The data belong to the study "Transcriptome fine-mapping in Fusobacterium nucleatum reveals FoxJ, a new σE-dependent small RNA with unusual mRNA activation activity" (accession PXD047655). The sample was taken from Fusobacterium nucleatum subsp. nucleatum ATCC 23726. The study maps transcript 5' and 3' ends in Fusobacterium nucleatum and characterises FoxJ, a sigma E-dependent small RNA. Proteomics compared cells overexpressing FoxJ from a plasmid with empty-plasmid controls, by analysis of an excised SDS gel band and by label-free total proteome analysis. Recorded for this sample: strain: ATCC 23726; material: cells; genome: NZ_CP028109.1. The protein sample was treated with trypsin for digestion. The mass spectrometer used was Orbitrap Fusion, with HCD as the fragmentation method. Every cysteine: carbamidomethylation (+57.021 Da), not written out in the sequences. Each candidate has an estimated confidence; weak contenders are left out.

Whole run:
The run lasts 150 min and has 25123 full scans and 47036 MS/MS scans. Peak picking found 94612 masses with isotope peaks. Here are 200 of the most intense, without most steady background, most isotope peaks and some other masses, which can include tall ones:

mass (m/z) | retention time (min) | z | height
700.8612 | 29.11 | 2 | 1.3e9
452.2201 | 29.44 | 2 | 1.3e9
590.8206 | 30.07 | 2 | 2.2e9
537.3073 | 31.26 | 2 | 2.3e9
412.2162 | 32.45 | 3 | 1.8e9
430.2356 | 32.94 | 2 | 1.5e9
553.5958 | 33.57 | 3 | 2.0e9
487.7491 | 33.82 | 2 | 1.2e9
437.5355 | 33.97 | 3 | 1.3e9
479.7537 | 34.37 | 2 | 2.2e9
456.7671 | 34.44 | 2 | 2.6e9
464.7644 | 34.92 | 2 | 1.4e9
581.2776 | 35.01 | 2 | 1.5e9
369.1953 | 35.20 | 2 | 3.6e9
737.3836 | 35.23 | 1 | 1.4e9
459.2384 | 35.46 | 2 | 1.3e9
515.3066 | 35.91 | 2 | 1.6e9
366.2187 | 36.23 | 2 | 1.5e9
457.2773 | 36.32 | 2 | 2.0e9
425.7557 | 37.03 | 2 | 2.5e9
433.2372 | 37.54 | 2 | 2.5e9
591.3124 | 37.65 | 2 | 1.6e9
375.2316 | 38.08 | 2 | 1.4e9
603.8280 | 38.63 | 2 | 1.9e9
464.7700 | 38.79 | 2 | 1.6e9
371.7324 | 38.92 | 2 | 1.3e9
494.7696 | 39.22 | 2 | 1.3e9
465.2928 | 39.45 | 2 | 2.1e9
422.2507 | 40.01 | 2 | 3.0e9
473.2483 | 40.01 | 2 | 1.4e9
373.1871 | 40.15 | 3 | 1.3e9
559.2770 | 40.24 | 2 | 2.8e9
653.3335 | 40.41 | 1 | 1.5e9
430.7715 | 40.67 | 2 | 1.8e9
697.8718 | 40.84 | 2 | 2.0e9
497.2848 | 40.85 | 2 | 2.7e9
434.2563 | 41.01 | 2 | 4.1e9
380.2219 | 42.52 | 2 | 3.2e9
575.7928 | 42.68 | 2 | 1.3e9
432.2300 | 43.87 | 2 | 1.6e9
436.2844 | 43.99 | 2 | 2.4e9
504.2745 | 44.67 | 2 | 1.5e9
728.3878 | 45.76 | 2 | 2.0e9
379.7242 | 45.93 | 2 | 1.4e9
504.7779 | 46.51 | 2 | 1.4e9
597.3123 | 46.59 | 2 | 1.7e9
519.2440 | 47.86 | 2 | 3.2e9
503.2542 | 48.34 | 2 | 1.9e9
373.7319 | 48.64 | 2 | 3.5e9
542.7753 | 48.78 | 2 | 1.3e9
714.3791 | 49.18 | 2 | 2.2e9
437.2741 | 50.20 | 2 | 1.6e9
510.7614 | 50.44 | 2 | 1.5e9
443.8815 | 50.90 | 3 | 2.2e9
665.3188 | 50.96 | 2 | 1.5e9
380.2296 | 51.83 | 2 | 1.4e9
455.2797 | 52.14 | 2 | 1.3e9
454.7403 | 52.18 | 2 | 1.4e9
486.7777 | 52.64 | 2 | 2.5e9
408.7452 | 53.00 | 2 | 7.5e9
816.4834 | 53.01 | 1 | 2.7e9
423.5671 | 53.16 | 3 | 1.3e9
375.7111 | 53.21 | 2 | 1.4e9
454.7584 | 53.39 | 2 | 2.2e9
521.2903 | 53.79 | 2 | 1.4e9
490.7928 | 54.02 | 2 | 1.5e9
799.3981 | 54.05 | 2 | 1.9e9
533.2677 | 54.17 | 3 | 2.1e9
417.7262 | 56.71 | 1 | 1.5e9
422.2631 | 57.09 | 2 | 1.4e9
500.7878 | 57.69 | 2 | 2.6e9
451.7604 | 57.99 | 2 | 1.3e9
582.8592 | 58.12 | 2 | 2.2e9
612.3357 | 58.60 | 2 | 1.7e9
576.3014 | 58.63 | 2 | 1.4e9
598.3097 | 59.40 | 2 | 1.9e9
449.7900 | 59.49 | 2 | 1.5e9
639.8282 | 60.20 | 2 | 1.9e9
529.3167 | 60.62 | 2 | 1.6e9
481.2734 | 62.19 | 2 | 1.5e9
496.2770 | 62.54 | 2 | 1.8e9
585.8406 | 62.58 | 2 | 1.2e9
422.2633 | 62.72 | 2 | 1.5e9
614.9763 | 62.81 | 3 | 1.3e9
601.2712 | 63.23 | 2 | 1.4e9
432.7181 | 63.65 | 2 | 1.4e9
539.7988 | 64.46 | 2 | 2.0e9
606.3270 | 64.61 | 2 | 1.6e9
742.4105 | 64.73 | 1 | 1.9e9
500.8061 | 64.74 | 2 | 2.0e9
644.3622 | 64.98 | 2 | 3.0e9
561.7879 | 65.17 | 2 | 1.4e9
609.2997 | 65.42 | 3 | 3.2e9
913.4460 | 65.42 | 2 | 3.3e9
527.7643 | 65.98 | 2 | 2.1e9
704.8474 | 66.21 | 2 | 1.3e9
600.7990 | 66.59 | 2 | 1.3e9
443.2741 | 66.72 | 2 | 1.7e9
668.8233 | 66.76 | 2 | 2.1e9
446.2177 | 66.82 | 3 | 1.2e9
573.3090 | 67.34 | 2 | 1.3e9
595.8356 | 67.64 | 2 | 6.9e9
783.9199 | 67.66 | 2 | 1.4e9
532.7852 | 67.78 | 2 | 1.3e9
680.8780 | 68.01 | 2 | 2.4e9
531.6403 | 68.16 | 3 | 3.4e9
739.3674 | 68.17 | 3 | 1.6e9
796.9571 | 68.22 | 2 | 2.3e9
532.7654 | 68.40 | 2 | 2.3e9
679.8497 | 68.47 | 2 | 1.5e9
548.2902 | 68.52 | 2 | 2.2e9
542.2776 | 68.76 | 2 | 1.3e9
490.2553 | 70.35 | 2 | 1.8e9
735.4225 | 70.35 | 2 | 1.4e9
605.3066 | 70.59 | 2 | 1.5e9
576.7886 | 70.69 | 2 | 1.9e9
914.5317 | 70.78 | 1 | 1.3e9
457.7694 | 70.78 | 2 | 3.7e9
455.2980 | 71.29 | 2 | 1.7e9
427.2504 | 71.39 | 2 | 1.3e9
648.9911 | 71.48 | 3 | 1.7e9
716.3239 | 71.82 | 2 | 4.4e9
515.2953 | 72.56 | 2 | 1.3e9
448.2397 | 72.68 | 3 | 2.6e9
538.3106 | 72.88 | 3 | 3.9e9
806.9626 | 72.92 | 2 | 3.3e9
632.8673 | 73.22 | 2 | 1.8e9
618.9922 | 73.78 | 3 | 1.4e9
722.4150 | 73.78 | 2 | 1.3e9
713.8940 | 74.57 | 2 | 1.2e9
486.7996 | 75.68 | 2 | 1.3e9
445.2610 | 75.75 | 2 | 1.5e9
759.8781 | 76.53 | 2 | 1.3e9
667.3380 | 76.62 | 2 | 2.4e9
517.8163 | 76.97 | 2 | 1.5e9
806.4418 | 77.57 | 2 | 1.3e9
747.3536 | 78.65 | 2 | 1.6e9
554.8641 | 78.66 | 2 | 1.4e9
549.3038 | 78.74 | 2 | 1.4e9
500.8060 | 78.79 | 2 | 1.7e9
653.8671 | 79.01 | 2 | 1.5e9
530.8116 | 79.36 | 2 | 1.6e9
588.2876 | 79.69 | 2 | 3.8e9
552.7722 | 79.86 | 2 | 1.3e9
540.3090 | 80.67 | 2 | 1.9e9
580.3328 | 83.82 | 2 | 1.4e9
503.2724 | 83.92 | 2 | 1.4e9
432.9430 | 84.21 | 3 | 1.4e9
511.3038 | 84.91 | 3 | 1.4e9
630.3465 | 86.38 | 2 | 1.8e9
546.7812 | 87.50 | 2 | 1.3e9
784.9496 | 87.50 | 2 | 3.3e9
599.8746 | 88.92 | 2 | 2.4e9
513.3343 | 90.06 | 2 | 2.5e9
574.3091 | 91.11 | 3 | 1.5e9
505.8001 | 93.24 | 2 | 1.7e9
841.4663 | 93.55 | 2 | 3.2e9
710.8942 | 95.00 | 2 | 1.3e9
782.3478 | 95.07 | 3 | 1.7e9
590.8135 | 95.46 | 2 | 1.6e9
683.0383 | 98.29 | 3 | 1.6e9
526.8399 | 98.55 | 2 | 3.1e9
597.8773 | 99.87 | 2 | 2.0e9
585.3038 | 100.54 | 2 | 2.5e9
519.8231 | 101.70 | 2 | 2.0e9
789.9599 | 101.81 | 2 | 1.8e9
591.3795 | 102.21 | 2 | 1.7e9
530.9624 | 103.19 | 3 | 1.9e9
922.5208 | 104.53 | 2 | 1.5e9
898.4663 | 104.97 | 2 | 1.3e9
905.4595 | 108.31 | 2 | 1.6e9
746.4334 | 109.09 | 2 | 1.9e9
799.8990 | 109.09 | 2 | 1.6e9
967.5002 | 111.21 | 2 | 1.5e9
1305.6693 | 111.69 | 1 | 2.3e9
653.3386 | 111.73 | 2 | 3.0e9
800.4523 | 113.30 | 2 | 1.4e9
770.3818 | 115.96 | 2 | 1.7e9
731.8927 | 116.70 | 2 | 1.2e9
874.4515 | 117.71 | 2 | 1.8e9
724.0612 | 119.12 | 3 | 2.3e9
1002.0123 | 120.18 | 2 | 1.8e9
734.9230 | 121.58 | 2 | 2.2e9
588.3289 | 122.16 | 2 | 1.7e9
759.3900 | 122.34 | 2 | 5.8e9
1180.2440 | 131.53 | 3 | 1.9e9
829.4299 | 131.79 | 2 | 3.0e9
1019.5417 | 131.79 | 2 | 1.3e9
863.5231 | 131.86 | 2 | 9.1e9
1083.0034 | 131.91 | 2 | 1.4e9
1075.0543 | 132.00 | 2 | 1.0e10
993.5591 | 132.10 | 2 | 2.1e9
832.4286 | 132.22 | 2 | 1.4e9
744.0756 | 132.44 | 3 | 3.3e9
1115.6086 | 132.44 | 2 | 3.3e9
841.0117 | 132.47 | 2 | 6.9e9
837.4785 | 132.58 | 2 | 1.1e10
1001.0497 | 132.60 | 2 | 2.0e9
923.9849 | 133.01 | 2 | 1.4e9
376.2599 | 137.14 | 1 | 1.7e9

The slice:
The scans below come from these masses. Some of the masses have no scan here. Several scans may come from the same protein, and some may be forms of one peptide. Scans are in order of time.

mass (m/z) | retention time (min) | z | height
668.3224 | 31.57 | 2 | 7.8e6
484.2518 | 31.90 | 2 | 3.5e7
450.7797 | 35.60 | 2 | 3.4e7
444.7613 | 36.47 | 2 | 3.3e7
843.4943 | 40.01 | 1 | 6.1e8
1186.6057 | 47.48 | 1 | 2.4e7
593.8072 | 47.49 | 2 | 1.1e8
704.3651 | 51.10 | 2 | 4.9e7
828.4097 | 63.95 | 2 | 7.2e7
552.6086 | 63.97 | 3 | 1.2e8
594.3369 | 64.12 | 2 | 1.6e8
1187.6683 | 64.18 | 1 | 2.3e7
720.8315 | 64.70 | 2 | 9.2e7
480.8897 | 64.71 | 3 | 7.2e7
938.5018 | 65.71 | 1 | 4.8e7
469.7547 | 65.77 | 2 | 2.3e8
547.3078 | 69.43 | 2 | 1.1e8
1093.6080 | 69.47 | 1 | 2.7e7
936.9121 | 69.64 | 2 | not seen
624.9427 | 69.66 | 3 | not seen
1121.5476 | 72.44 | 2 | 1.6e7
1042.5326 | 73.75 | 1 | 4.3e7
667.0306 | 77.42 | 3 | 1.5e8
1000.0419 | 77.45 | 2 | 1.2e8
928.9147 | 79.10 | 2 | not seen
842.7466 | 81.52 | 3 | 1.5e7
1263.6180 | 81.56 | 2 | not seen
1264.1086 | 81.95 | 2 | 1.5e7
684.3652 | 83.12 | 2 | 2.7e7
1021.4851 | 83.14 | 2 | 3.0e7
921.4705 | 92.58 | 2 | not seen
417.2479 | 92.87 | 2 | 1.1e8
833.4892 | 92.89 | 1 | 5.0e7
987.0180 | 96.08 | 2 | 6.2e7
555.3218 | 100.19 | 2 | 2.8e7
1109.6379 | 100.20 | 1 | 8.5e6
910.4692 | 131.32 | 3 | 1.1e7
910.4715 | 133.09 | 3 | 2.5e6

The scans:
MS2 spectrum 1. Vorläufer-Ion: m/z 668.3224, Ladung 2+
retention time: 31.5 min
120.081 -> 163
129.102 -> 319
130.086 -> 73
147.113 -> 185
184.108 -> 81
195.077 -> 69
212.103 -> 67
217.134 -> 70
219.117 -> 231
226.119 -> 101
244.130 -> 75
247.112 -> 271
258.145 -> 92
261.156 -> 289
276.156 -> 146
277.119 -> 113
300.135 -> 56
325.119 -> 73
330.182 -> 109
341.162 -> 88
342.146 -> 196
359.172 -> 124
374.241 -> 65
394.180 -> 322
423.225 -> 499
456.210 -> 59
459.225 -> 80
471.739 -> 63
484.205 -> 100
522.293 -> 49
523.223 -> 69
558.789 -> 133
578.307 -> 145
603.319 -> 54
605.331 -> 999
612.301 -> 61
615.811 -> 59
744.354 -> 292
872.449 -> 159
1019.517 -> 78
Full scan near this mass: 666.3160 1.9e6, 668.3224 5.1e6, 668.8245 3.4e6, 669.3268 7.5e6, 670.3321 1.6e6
Labelled peaks: no ion series assigned
Putative peptide: no reliable match

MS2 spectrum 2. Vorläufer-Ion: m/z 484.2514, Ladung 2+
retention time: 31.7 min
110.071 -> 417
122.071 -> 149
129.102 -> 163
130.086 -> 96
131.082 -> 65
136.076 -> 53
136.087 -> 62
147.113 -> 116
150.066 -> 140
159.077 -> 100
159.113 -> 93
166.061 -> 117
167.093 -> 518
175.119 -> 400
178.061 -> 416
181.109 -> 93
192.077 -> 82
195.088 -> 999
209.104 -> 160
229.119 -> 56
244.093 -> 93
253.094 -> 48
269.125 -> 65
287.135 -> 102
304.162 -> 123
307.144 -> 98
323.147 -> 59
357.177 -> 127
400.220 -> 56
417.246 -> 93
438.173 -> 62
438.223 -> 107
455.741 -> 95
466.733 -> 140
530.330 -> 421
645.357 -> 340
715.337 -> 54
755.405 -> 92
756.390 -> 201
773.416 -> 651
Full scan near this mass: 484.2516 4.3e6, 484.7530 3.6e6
Labelled peaks: imm. H (110.071) | a2 (167.093) | y1 (175.119) | b2 (195.088) | int DI (229.119) | int QD (244.093) | y2-NH3 (287.135) | y2 (304.162) | b3 (323.147) | int QDI (357.177) | y3-NH3 (400.220) | y3 (417.246) | b4 (438.173) | y7++ (455.741) | y4 (530.330) | y5 (645.357) | y6-H2O (755.405) | y6-NH3 (756.390) | y6 (773.416)
Putative peptide: GHQDIIER (0.99)

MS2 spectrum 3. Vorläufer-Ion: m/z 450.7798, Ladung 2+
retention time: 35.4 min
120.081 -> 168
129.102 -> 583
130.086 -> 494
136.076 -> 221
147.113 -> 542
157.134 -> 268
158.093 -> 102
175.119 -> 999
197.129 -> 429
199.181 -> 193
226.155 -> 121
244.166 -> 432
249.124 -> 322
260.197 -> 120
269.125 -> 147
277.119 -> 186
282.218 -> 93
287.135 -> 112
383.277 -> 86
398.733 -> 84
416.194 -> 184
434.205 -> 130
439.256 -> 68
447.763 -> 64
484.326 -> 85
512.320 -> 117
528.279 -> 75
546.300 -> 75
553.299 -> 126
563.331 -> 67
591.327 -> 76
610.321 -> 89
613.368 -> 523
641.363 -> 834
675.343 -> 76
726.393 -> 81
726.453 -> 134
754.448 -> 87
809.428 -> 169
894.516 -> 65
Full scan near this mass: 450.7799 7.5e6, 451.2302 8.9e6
Labelled peaks: y1-H2O (129.102) | y1-NH3 (130.086) | y1 (147.113) | a2 (199.181) | y2 (260.197) | b3 (383.277) | a4 (484.326) | b4 (512.320) | int IREE (528.279) | a5 (613.368) | b5 (641.363) | a6 (726.453) | b6 (754.448)
Putative peptide: LIREEIK (0.85); or RIIEEIK (0.05)
More than one peptide fits the precursor and some of the fragments.

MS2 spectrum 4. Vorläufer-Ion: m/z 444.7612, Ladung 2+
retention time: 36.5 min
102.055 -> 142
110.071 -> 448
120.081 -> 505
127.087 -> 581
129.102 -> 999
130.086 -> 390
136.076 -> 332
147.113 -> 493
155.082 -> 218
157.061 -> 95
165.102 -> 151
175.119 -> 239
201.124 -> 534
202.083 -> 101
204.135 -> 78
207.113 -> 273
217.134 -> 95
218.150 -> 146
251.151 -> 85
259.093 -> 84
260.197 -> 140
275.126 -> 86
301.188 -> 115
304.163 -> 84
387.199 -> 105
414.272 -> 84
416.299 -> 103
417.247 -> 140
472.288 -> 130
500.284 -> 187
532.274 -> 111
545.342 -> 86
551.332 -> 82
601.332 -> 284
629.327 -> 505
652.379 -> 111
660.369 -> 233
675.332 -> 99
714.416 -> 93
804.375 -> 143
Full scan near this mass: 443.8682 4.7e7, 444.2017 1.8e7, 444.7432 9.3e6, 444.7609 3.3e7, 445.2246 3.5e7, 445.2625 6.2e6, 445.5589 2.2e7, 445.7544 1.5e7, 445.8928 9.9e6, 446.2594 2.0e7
Labelled peaks: imm. E (102.055) | y1-H2O (129.102) | y1-NH3 (130.086) | y1 (147.113) | y2 (260.197) | b3 (387.199) | a4 (472.288) | b4 (500.284) | a5 (601.332) | b5 (629.327)
Putative peptide: RETIELK (0.70)

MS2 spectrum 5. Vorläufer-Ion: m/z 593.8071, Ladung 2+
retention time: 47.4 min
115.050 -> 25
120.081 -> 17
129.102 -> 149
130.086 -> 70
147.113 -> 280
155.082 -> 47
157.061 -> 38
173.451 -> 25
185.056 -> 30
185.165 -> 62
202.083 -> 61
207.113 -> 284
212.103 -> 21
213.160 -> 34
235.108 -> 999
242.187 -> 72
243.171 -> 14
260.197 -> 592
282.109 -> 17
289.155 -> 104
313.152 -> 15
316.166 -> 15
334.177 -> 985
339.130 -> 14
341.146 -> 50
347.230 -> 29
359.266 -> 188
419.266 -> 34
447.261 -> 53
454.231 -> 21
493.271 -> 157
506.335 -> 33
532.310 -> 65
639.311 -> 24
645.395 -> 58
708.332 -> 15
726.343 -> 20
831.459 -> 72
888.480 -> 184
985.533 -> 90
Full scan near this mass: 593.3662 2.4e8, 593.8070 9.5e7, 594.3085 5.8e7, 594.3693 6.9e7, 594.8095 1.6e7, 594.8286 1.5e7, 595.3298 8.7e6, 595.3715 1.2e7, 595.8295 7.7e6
Labelled peaks: y1-H2O (129.102) | y1-NH3 (130.086) | y1 (147.113) | b2-NH3 (185.056) | b2 (202.083) | int PGG (212.103) | y2-H2O (242.187) | y2-NH3 (243.171) | y2 (260.197) | b3-NH3 (282.109) | b4-NH3 (339.130) | int PGGE (341.146) | y3 (347.230) | int PGGEL (454.231) | y10++ (493.271) | y5 (532.310) | y6 (645.395) | y8 (831.459) | y9 (888.480) | y10 (985.533)
Putative peptide: SNPGGELGQSIK (0.99)

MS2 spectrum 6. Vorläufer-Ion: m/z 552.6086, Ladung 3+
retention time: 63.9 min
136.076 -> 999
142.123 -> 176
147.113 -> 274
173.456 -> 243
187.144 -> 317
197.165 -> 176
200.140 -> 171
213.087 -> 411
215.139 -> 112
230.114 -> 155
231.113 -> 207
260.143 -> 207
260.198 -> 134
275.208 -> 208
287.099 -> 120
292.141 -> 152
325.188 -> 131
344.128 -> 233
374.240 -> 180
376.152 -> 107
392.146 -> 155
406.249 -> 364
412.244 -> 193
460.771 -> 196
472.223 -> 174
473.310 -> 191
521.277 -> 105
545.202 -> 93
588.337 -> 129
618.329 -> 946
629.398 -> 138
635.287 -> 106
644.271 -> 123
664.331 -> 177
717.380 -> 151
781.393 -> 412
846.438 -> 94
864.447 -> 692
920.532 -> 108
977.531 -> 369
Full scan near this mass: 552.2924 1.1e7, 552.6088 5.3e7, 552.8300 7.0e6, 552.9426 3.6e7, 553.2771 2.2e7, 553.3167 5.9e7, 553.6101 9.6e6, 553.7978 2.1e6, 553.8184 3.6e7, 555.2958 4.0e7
Labelled peaks: imm. Y (136.076) | y1 (147.113) | a2 (187.144) | int PD (213.087) | b2 (215.139) | int TQ (230.114) | int MK (260.143) | y2 (275.208) | int GDN (287.099) | b3-H2O (325.188) | int PDM (344.128) | int YPD (376.152) | y3 (406.249) | int PDMK (472.223) | y4 (521.277) | y5 (618.329) | y6 (781.393)
Putative peptide: LTQFGDNVYPDMKK (0.99)

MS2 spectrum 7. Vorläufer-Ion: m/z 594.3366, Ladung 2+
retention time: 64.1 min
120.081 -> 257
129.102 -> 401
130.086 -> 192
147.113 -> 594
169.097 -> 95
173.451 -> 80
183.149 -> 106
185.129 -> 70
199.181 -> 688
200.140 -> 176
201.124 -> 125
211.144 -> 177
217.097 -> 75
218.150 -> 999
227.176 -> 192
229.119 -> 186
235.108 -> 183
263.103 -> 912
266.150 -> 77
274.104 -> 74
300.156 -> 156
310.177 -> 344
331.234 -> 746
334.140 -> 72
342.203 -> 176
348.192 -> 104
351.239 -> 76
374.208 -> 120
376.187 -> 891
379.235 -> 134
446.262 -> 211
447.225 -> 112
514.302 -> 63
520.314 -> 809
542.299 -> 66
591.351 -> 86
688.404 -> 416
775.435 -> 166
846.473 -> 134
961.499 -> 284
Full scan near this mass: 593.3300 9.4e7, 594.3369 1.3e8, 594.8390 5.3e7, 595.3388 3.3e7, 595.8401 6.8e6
Labelled peaks: y1-H2O (129.102) | y1-NH3 (130.086) | y1 (147.113) | a2 (199.181) | b2 (227.176) | int PAP (266.150) | int DAS (274.104) | int LDA (300.156) | y2 (310.177) | b3 (342.203) | int PIY (374.208) | int PAPI (379.235) | y4 (520.314) | int PAPIY (542.299) | y5 (591.351) | y6 (688.404) | y7 (775.435) | y8 (846.473) | y9 (961.499)
Putative peptide: ILDASPAPIYK (0.99)

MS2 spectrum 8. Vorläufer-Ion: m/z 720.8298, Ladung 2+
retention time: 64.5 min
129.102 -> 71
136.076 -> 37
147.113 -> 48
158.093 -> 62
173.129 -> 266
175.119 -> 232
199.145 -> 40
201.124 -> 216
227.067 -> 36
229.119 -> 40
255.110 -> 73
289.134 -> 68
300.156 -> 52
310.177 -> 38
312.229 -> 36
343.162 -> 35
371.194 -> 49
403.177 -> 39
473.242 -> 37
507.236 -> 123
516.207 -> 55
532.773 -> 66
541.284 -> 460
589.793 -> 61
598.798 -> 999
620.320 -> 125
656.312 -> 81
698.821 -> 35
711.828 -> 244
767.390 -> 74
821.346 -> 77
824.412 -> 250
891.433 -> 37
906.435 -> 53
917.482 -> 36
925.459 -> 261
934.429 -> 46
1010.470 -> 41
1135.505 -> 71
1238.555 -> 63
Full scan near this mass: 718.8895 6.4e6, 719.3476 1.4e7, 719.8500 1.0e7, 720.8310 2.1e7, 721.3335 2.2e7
Labelled peaks: y1-NH3 (158.093) | int LS-CO (173.129) | y1 (175.119) | int LS (201.124) | b2-H2O (227.067) | y2-NH3 (289.134) | y3-NH3 (403.177) | y4 (507.236) | b4 (516.207) | y9-NH3++ (532.773) | y9++ (541.284) | y10-H2O++ (589.793) | y10++ (598.798) | y5 (620.320) | y11++ (656.312) | p-H2O++ (711.828) | y6 (767.390) | b7 (821.346) | y7 (824.412) | a8 (906.435) | y8 (925.459) | b8 (934.429) | b10 (1135.505)
Putative peptide: EDDRTGFLSNMR (0.99)

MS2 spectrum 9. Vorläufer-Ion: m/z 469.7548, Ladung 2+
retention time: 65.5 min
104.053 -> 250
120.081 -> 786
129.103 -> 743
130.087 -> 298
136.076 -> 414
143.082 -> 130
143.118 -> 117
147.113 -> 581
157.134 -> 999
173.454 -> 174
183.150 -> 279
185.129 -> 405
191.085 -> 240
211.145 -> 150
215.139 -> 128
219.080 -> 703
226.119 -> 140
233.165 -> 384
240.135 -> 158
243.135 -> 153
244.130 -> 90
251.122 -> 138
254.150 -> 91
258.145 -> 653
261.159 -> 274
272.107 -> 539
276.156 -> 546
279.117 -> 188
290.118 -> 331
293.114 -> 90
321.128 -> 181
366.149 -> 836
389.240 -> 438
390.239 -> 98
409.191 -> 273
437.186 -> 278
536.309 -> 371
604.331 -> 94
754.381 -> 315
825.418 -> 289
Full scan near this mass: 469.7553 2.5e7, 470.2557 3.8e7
Labelled peaks: imm. M (104.053) | imm. F (120.081) | y1-H2O (129.103) | y1-NH3 (130.087) | y1 (147.113) | a2 (157.134) | b2 (185.129) | int SM-CO (191.085) | int IE-CO (215.139) | int SM (219.080) | int FI-CO (233.165) | int IE (243.135) | int MF-CO (251.122) | b3-H2O (254.150) | y2-H2O (258.145) | int FI (261.159) | int ASM-H2O (272.107) | y2 (276.156) | int MF (279.117) | int ASM (290.118) | int SMF (366.149) | y3 (389.240) | int ASMF (437.186) | y4 (536.309) | y6 (754.381) | y7 (825.418)
Putative peptide: IASMFIEK (0.99)

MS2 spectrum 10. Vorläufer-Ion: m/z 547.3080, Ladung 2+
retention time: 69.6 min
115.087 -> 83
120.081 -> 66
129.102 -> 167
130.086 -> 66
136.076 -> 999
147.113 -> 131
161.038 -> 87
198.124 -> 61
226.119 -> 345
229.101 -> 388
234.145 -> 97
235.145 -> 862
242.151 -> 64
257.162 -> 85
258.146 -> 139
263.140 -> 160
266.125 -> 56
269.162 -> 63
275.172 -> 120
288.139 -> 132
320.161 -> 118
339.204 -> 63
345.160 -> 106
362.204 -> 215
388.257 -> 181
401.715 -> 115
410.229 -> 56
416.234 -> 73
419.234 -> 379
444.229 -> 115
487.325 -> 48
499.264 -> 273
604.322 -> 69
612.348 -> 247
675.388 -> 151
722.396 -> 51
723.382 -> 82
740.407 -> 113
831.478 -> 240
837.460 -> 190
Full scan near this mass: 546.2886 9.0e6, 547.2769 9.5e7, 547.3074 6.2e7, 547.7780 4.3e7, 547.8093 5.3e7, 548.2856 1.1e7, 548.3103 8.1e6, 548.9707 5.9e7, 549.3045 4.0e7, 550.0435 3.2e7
Labelled peaks: y1-H2O (129.102) | y1-NH3 (130.086) | imm. Y (136.076) | y1 (147.113) | a2 (235.145) | int IQ (242.151) | y2-H2O (257.162) | y2-NH3 (258.146) | b2 (263.140) | y2 (275.172) | int VGM (288.139) | b3 (320.161) | int GVGM (345.160) | y3 (388.257) | b4 (419.234) | y4 (487.325) | y6 (675.388) | y8 (831.478)
Putative peptide: YVGVGMVIQK (0.99)

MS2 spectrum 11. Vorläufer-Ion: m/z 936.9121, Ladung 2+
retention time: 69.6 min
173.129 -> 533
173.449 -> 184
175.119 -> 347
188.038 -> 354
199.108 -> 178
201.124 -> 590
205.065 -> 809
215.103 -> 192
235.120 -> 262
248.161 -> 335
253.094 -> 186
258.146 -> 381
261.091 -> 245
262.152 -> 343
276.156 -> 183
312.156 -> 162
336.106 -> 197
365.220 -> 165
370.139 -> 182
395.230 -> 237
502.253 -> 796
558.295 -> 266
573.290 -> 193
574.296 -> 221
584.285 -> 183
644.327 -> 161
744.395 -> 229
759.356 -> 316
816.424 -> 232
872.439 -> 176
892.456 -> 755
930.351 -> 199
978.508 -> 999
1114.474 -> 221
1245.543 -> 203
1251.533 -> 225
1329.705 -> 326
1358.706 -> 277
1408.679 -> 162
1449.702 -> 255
Labelled peaks: b2 (205.065) | y2 (248.161) | b3 (336.106) | y3 (395.230) | y4 (558.295) | int PHSVY (584.285) | y6 (744.395) | y8 (978.508) | b12-CH4SO (1251.533) | y12 (1408.679)
Putative peptide: GM[Oxidation]MESLDDPHSVYFTK (0.98)

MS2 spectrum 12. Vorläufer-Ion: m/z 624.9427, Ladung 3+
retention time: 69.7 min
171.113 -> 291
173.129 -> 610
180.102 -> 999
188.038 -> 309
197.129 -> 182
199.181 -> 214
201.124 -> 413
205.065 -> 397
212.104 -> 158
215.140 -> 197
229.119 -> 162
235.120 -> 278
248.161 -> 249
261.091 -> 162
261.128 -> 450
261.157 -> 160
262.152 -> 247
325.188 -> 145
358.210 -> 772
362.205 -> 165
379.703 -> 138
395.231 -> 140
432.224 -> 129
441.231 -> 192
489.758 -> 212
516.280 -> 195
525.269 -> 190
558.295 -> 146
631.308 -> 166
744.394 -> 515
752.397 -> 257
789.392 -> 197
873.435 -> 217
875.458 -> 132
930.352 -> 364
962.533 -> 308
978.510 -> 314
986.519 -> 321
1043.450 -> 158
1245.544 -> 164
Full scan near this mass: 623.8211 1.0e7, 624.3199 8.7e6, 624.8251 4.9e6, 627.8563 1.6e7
Same neutral mass as scan 11, at another charge and at about the same time. The peaks in common include that scan's b2, y2, y3, y4, y6 and y8.
Labelled peaks: b2 (205.065) | y2 (248.161) | y3 (395.231) | y7-H2O++ (432.224) | y7++ (441.231) | y8++ (489.758) | y4 (558.295) | y6 (744.394) | y8 (978.510)
Putative peptide: GM[Oxidation]MESLDDPHSVYFTK (0.90)
Another precursor seems to contribute: IM[Oxidation]LELDGTPNK [z=2] - b2 (261.128) | y2 (261.157) | y3 (358.210) | y5 (516.280) | y6 (631.308) | y8 (873.435) | y9 (986.519)

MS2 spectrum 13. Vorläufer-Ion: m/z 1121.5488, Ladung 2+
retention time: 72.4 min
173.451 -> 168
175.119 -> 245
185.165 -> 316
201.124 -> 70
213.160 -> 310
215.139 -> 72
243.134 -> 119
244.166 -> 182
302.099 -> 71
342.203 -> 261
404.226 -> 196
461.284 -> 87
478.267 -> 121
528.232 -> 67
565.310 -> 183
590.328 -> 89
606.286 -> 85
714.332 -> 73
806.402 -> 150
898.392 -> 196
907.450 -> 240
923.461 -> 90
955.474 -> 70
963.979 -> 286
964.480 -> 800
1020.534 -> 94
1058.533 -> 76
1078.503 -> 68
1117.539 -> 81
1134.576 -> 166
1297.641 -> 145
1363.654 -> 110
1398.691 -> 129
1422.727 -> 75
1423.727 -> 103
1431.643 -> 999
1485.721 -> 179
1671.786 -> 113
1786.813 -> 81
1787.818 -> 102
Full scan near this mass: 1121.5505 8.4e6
Labelled peaks: y1 (175.119) | a2 (185.165) | b2 (213.160) | int DGE (302.099) | b3 (342.203) | y4 (461.284) | y5 (590.328) | y7 (806.402) | y8 (907.450) | y9 (1020.534) | y10 (1134.576) | y11 (1297.641) | y12 (1398.691) | y13 (1485.721) | y15 (1671.786) | y16 (1786.813) | y16 13C (1787.818)
Putative peptide: VIEIDGESTYNLTSEEASKR picked at isotope +1 (0.70); or IVEIDGESTYNLTSEEASKR picked at isotope +1 (0.25)
More than one peptide fits the precursor and some of the fragments.

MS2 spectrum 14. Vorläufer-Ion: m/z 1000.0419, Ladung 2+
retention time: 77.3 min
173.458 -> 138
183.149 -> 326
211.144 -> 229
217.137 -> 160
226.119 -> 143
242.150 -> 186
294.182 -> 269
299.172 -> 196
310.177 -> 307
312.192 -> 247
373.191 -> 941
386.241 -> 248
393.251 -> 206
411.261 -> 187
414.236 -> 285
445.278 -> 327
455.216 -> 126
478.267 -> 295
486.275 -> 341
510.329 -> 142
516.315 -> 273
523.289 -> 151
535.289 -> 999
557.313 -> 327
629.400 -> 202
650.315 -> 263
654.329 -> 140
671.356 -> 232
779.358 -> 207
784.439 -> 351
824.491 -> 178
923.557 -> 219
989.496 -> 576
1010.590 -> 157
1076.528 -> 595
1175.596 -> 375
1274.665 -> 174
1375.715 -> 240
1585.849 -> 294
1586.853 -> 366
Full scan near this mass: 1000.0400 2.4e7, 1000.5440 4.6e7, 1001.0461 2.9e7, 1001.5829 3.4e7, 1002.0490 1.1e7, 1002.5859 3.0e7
Labelled peaks: b2-NH3 (211.144) | int GPA (226.119) | int PLT-H2O (294.182) | y2 (310.177) | int PLT (312.192) | a4 (386.241) | int PLTV (411.261) | b4 (414.236) | int PIED (455.216) | y4 (478.267) | int PLTVV (510.329) | y5 (535.289) | y6 (650.315) | y7 (779.358) | b8 (824.491) | b9 (923.557) | y9 (989.496) | b10 (1010.590) | y10 (1076.528) | y11 (1175.596) | y12 (1274.665) | y13 (1375.715) | y15 (1585.849) | y15 13C (1586.853)
Putative peptide: KVGEPLTVVSPIEDGPAYK (0.99)

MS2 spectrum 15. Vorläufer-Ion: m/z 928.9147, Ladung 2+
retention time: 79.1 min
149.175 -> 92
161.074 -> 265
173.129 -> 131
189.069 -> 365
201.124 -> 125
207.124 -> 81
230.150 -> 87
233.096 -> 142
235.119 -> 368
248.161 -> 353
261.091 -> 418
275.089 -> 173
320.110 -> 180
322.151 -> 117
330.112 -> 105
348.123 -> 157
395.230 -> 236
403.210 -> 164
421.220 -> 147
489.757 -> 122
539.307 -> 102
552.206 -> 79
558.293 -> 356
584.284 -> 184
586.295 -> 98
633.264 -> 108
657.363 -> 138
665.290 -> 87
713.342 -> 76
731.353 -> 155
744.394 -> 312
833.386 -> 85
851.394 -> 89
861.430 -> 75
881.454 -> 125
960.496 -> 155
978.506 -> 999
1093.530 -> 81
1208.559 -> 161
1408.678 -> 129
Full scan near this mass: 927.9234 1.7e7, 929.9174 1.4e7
Relative to scan 12, this peptide measures about 15.99 Da lighter. The peaks in common include that scan's y2, y3, y4, y6, y8 and y8++. Shifted by that mass: that scan's b2 to 189.069.
Labelled peaks: a2 (161.074) | int SL-CO (173.129) | b2 (189.069) | int SL (201.124) | int PH-CO (207.124) | y2-H2O (230.150) | int ME-CO (233.096) | int PH (235.119) | y2 (248.161) | int ME (261.091) | b3 (320.110) | int PHS (322.151) | int MES-H2O (330.112) | int MES (348.123) | y3 (395.230) | int PHSV (421.220) | y8++ (489.757) | y4 (558.293) | int PHSVY (584.284) | y5 (657.363) | int PHSVYF (731.353) | y6 (744.394) | y7 (881.454) | y8-H2O (960.496) | y8 (978.506) | y9 (1093.530) | y10 (1208.559) | y12 (1408.678)
Putative peptide: GMMESLDDPHSVYFTK (0.99)

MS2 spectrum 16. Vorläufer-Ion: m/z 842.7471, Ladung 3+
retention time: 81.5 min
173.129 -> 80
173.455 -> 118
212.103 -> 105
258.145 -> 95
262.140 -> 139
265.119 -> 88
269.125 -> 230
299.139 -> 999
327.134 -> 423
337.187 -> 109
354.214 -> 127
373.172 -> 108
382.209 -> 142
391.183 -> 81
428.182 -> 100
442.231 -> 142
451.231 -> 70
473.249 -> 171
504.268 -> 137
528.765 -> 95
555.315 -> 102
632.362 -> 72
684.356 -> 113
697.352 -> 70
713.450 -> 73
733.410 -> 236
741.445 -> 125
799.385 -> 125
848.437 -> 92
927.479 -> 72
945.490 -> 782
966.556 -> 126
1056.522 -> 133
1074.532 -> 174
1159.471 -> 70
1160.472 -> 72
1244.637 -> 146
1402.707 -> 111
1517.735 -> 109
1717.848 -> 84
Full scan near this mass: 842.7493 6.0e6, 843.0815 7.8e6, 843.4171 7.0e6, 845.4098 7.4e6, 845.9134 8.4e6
Labelled peaks: int PN (212.103) | int GIS (258.145) | y2 (262.140) | int YT (265.119) | int PNG (269.125) | a2 (299.139) | b2 (327.134) | y3-H2O (373.172) | int PNGI (382.209) | y3 (391.183) | b3 (428.182) | int PDTK (442.231) | y8++ (473.249) | y4 (504.268) | y9-H2O++ (528.765) | int PDTKI (555.315) | y5 (632.362) | int PDTKIE (684.356) | y6 (733.410) | y7 (848.437) | y8-H2O (927.479) | y8 (945.490) | y9-H2O (1056.522) | y9 (1074.532) | y11 (1244.637) | y13 (1402.707) | y14 (1517.735) | y16 (1717.848)
Putative peptide: YYTPNGISIDGTGIEPDTKIEDK (0.99)

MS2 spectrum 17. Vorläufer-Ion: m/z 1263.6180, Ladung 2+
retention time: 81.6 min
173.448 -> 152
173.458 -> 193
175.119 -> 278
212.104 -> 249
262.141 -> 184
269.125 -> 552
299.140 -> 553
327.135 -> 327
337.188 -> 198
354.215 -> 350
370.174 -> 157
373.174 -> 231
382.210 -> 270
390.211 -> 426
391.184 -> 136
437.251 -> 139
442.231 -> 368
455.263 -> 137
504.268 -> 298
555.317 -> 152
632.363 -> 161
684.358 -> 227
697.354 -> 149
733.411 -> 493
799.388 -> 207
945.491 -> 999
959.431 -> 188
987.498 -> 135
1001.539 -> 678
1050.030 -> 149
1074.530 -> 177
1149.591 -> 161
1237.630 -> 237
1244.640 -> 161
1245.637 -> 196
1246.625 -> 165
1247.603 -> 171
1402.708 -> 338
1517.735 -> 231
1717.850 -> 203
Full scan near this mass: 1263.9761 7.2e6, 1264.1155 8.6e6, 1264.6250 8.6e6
Same neutral mass as scan 16, at another charge and at about the same time. Recurring here: that scan's y5, y6, y8, y9, y11, y13, y14 and y16.
Labelled peaks: int PN (212.104) | y2 (262.141) | int PNG (269.125) | a2 (299.140) | b2 (327.135) | int TPNG (370.174) | y3-H2O (373.174) | int PNGI (382.210) | y3 (391.184) | int PDTK (442.231) | y4 (504.268) | int PDTKI (555.317) | y5 (632.363) | int PDTKIE (684.358) | y6 (733.411) | y8 (945.491) | y20++ (1050.030) | y9 (1074.530) | y11 (1244.640) | y11 13C (1245.637) | y13 (1402.708) | y14 (1517.735) | y16 (1717.850)
Putative peptide: YYTPNGISIDGTGIEPDTKIEDK (0.99)

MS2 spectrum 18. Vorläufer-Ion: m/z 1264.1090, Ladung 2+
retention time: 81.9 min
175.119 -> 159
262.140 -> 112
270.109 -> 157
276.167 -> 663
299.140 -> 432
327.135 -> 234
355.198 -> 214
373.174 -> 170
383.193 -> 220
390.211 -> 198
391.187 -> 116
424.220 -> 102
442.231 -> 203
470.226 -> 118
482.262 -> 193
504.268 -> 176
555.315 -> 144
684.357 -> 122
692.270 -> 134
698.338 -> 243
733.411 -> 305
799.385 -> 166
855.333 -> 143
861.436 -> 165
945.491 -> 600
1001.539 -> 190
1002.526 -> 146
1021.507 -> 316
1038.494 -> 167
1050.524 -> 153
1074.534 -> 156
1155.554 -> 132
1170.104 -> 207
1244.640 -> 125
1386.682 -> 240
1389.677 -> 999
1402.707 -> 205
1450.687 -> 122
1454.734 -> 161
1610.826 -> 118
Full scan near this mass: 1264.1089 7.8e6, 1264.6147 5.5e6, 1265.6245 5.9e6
Against scan 17, this peptide measures about 0.98 Da heavier. Shared peaks include scan 17's y2, y3, y4, y6, y8, y9, y11 and y13. Shifted by that mass, divided by the ion's charge: scan 17's y20++ to 1050.524.
Labelled peaks: y2 (262.140) | int PN[Deamidated]G (270.109) | a2 (299.140) | b2 (327.135) | y3-H2O (373.174) | int PN[Deamidated]GI (383.193) | y3 (391.187) | int PDTK (442.231) | int PN[Deamidated]GIS (470.226) | y4 (504.268) | int PDTKI (555.315) | int PDTKIE (684.357) | y6 (733.411) | y8 (945.491) | y20++ (1050.524) | y9 (1074.534) | y11 (1244.640) | y13 (1402.707)
Putative peptide: YYTPN[Deamidated]GISIDGTGIEPDTKIEDK (0.75)

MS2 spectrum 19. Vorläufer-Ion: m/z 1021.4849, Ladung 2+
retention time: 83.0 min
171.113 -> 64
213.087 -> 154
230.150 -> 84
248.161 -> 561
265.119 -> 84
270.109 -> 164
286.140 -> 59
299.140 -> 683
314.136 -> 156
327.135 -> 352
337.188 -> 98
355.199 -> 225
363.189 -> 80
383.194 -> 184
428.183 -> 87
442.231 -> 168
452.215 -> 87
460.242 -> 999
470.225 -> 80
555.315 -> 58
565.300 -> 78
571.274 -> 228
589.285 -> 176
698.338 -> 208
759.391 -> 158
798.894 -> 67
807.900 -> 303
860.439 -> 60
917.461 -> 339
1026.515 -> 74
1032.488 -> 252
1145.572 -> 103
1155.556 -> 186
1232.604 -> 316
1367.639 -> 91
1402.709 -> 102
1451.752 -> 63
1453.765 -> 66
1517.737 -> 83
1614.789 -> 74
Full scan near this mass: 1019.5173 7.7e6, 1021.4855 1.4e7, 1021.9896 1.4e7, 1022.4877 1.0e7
Labelled peaks: int GI (171.113) | int PN[Deamidated] (213.087) | y2-H2O (230.150) | y2 (248.161) | int YT (265.119) | int PN[Deamidated]G (270.109) | int N[Deamidated]GI (286.140) | a2 (299.140) | int TPN[Deamidated] (314.136) | b2 (327.135) | y3 (363.189) | int PN[Deamidated]GI (383.194) | b3 (428.183) | y4-H2O (442.231) | y4 (460.242) | int PN[Deamidated]GIS (470.225) | y5-H2O (571.274) | y5 (589.285) | y7 (759.391) | y16-H2O++ (798.894) | y16++ (807.900) | y8 (860.439) | y9 (917.461) | y10 (1032.488) | y11 (1145.572) | y12 (1232.604) | y14 (1402.709) | y15 (1517.737) | y16 (1614.789)
Putative peptide: YYTPN[Deamidated]GISIDGTGIEPDTK (0.99)

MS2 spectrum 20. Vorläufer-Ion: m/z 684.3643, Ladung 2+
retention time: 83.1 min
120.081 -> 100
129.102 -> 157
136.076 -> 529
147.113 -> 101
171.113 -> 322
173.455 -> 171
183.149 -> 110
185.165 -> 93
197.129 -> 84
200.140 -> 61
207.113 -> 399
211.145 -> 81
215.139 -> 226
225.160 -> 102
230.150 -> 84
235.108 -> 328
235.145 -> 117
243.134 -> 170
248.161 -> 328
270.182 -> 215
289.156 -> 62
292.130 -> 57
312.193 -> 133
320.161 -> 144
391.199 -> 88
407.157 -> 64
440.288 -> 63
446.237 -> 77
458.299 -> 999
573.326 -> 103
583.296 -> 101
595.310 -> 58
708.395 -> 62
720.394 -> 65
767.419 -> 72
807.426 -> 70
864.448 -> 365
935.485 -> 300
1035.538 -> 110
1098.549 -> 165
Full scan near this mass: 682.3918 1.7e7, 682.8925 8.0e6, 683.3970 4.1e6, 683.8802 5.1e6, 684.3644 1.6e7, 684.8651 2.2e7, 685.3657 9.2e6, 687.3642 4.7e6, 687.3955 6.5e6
Labelled peaks: imm. F (120.081) | y1-H2O (129.102) | imm. Y (136.076) | y1 (147.113) | b2 (171.113) | int PI-CO (183.149) | int IT-H2O (197.129) | int YA-CO (207.113) | int PI (211.145) | int IT (215.139) | y2-H2O (230.150) | int YA (235.108) | y2 (248.161) | b3 (270.182) | int YAG (292.130) | int PIT (312.193) | int GVY (320.161) | int GVYA (391.199) | int GSFD (407.157) | y4-H2O (440.288) | y4 (458.299) | y5 (573.326) | y6 (720.394) | y7 (807.426) | y8 (864.448) | y9 (935.485) | y10 (1098.549)
Putative peptide: IGVYAGSFDPITK (0.99)

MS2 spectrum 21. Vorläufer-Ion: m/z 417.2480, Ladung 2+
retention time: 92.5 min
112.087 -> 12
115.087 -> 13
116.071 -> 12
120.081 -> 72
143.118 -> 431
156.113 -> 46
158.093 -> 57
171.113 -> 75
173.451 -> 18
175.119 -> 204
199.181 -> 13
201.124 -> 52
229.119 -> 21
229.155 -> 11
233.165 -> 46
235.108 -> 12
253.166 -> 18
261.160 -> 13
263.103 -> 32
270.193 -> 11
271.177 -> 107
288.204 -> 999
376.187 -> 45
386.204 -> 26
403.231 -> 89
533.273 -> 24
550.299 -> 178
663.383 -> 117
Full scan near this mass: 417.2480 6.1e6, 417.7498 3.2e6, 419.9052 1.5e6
Labelled peaks: imm. R-NH3 (112.087) | imm. F (120.081) | a2 (143.118) | y1-NH3 (158.093) | b2 (171.113) | y1 (175.119) | int DL-CO (201.124) | int DL (229.119) | int IF-CO (233.165) | int FD-CO (235.108) | int IF (261.160) | int FD (263.103) | y2-H2O (270.193) | y2-NH3 (271.177) | y2 (288.204) | int IFD (376.187) | y3-NH3 (386.204) | y3 (403.231) | y4-NH3 (533.273) | y4 (550.299) | y5 (663.383)
Putative peptide: GLIFDLR (0.99)

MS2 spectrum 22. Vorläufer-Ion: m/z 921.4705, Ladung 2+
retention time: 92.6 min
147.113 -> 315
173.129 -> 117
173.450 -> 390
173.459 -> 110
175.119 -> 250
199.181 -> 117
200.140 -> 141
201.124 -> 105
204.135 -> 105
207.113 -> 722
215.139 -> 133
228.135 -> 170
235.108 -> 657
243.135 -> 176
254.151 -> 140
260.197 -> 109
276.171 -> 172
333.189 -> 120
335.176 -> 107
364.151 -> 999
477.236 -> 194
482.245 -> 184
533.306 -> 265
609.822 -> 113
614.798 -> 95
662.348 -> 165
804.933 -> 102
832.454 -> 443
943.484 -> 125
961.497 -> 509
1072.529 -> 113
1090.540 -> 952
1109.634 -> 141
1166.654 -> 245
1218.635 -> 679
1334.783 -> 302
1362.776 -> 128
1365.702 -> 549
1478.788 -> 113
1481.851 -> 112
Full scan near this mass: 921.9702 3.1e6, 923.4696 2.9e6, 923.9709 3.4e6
Labelled peaks: int SI-CO (173.129) | y1 (175.119) | int SI (201.124) | a2 (207.113) | int EL-CO (215.139) | b2 (235.108) | int EL (243.135) | int FK (276.171) | y3 (333.189) | b3 (364.151) | b4 (477.236) | y5 (533.306) | y11++ (609.822) | y6 (662.348) | y8 (832.454) | y9-H2O (943.484) | y9 (961.497) | y10-H2O (1072.529) | y10 (1090.540) | y11 (1218.635) | y12 (1365.702) | y13 (1478.788)
Putative peptide: SFELFKEEGIESISAR (0.99)

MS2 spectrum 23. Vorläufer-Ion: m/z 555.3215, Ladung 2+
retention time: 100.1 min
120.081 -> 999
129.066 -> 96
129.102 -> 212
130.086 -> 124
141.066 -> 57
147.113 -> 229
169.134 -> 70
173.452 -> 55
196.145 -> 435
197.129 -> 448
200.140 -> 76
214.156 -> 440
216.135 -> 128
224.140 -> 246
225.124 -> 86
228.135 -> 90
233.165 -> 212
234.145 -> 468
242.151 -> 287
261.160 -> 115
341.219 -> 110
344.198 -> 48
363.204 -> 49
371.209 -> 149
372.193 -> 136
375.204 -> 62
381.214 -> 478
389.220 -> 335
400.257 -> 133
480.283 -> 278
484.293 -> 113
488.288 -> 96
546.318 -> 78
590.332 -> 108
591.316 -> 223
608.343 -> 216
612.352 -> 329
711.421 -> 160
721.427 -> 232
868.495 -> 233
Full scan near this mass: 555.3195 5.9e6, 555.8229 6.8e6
Labelled peaks: imm. F (120.081) | y1-H2O (129.102) | y1-NH3 (130.086) | y1 (147.113) | int QV-CO (200.140) | a2 (214.156) | y2-H2O (216.135) | b2-H2O (224.140) | b2-NH3 (225.124) | int QV (228.135) | int LF-CO (233.165) | y2 (234.145) | b2 (242.151) | int LF (261.160) | int LQV (341.219) | y3-H2O (363.204) | b3-H2O (371.209) | b3-NH3 (372.193) | int QVF (375.204) | y3 (381.214) | b3 (389.220) | y4 (480.283) | b4-H2O (484.293) | int FLQV (488.288) | p-H2O++ (546.318) | y5-H2O (590.332) | y5-NH3 (591.316) | y5 (608.343) | b5-H2O (612.352) | b6-H2O (711.421) | y6 (721.427) | y7 (868.495)
Putative peptide: QLFLQVFSK (0.99)

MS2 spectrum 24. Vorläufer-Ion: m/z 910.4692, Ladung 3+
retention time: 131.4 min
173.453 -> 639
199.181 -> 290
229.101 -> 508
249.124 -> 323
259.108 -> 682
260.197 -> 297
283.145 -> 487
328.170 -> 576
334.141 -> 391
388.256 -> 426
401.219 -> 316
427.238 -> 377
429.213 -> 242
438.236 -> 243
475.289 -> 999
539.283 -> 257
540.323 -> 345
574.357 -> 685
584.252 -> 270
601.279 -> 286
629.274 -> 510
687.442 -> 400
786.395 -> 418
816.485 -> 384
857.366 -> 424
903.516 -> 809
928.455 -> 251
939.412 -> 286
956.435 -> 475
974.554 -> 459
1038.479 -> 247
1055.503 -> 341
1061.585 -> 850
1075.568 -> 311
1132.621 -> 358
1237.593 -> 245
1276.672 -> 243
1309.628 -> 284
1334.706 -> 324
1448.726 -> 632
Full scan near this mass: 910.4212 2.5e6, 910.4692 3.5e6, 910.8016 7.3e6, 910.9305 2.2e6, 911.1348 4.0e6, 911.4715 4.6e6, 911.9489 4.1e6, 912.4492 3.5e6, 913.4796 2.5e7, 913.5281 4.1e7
Labelled peaks: int PM (229.101) | y2 (260.197) | a2 (283.145) | int PMV (328.170) | y4 (388.256) | int PMVV (427.238) | y5 (475.289) | int PMVVL (540.323) | y6 (574.357) | a5 (601.279) | b5 (629.274) | y7 (687.442) | y8 (816.485) | b7 (857.366) | y9 (903.516) | b8-NH3 (939.412) | b8 (956.435) | y10 (974.554) | b9-NH3 (1038.479) | b9 (1055.503) | y11 (1061.585) | y12 (1132.621) | y14 (1276.672)
Putative peptide: YFGNFPMVVLINGGSASASEIVSGALK picked at isotope +1 (0.90)

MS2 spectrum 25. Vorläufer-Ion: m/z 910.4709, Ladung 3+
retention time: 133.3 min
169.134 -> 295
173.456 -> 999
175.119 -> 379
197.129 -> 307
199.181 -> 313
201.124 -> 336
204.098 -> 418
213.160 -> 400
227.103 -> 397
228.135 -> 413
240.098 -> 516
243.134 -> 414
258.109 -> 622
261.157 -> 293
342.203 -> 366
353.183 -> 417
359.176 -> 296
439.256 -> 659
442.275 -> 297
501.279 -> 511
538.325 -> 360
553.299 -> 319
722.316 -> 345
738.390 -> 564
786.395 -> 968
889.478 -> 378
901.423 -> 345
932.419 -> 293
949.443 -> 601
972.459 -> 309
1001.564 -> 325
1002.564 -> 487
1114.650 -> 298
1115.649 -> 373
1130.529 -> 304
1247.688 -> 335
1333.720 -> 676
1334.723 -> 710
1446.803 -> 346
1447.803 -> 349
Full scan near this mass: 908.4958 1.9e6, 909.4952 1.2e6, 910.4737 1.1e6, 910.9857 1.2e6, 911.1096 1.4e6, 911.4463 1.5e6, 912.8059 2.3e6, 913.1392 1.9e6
Labelled peaks: no ion series assigned
Putative peptide: no peptide assigned

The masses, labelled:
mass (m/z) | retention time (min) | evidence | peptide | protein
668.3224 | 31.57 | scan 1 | unknown | -
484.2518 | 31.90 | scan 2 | GHQDIIER | coaD
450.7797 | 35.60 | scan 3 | LIREEIK | TetR family transcriptional regulator (D5RA46)
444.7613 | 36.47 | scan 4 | RETIELK (uncertain) | ctpA, if the peptide is right
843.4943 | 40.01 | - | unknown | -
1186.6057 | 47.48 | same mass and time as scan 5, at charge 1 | SNPGGELGQSIK | ctpA
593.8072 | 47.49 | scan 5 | SNPGGELGQSIK | ctpA
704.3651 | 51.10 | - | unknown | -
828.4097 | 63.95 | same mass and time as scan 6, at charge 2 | LTQFGDNVYPDMKK | ctpA
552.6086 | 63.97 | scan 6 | LTQFGDNVYPDMKK | ctpA
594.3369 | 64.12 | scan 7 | ILDASPAPIYK | TetR family transcriptional regulator (D5RA46)
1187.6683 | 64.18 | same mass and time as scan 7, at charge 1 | ILDASPAPIYK | TetR family transcriptional regulator (D5RA46)
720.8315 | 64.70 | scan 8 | EDDRTGFLSNMR | ctpA
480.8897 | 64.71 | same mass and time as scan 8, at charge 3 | EDDRTGFLSNMR | ctpA
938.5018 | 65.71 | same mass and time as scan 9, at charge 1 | IASMFIEK | ctpA
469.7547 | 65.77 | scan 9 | IASMFIEK | ctpA
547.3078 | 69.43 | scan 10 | YVGVGMVIQK | ctpA
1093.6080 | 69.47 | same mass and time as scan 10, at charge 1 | YVGVGMVIQK | ctpA
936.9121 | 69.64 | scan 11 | GM[Oxidation]MESLDDPHSVYFTK | ctpA
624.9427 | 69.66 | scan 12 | GM[Oxidation]MESLDDPHSVYFTK | ctpA
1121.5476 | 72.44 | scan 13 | VIEIDGESTYNLTSEEASKR picked at isotope +1 (uncertain) | ctpA, if the peptide is right
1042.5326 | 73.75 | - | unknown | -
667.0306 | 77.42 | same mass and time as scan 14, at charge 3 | KVGEPLTVVSPIEDGPAYK | ctpA
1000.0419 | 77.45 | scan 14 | KVGEPLTVVSPIEDGPAYK | ctpA
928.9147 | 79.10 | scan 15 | GMMESLDDPHSVYFTK | ctpA
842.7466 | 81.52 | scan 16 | YYTPNGISIDGTGIEPDTKIEDK | ctpA
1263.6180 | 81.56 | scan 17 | YYTPNGISIDGTGIEPDTKIEDK | ctpA
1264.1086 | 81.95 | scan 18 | YYTPN[Deamidated]GISIDGTGIEPDTKIEDK (uncertain) | ctpA, if the peptide is right
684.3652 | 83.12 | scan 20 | IGVYAGSFDPITK | coaD
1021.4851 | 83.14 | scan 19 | YYTPN[Deamidated]GISIDGTGIEPDTK | ctpA
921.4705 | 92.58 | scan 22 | SFELFKEEGIESISAR | TetR family transcriptional regulator (D5RA46)
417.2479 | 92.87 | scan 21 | GLIFDLR | ctpA
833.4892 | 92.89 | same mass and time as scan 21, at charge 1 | GLIFDLR | ctpA
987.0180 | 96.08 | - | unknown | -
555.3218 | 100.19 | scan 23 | QLFLQVFSK | TetR family transcriptional regulator (D5RA46)
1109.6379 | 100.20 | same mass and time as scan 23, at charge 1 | QLFLQVFSK | TetR family transcriptional regulator (D5RA46)
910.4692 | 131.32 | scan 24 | YFGNFPMVVLINGGSASASEIVSGALK picked at isotope +1 | ctpA
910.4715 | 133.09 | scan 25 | unknown | -

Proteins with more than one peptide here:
- Scans 2 and 20: 2 peptides of Phosphopantetheine adenylyltransferase (coaD, Q8RGX1). These scans cover residues 3-23 of its 163 residues.
- Scans 3, 7, 22 and 23: 4 peptides of TetR family transcriptional regulator (HMPREF0397_0081, D5RA46). These scans cover residues 16-31, 36-46, 95-103 and 117-123 of its 188 residues.
- Scans 5, 6, 8, 9, 10, 11, 12, 14, 15, 16, 17, 19, 21 and 24: 11 peptides of Peptidase, S41 family (ctpA, D5RD53). These scans cover residues 23-34, 86-101, 115-143, 221-234, 246-272, 294-320 and 357-379 of its 439 residues. Scans 4, 13 and 18 may belong here too.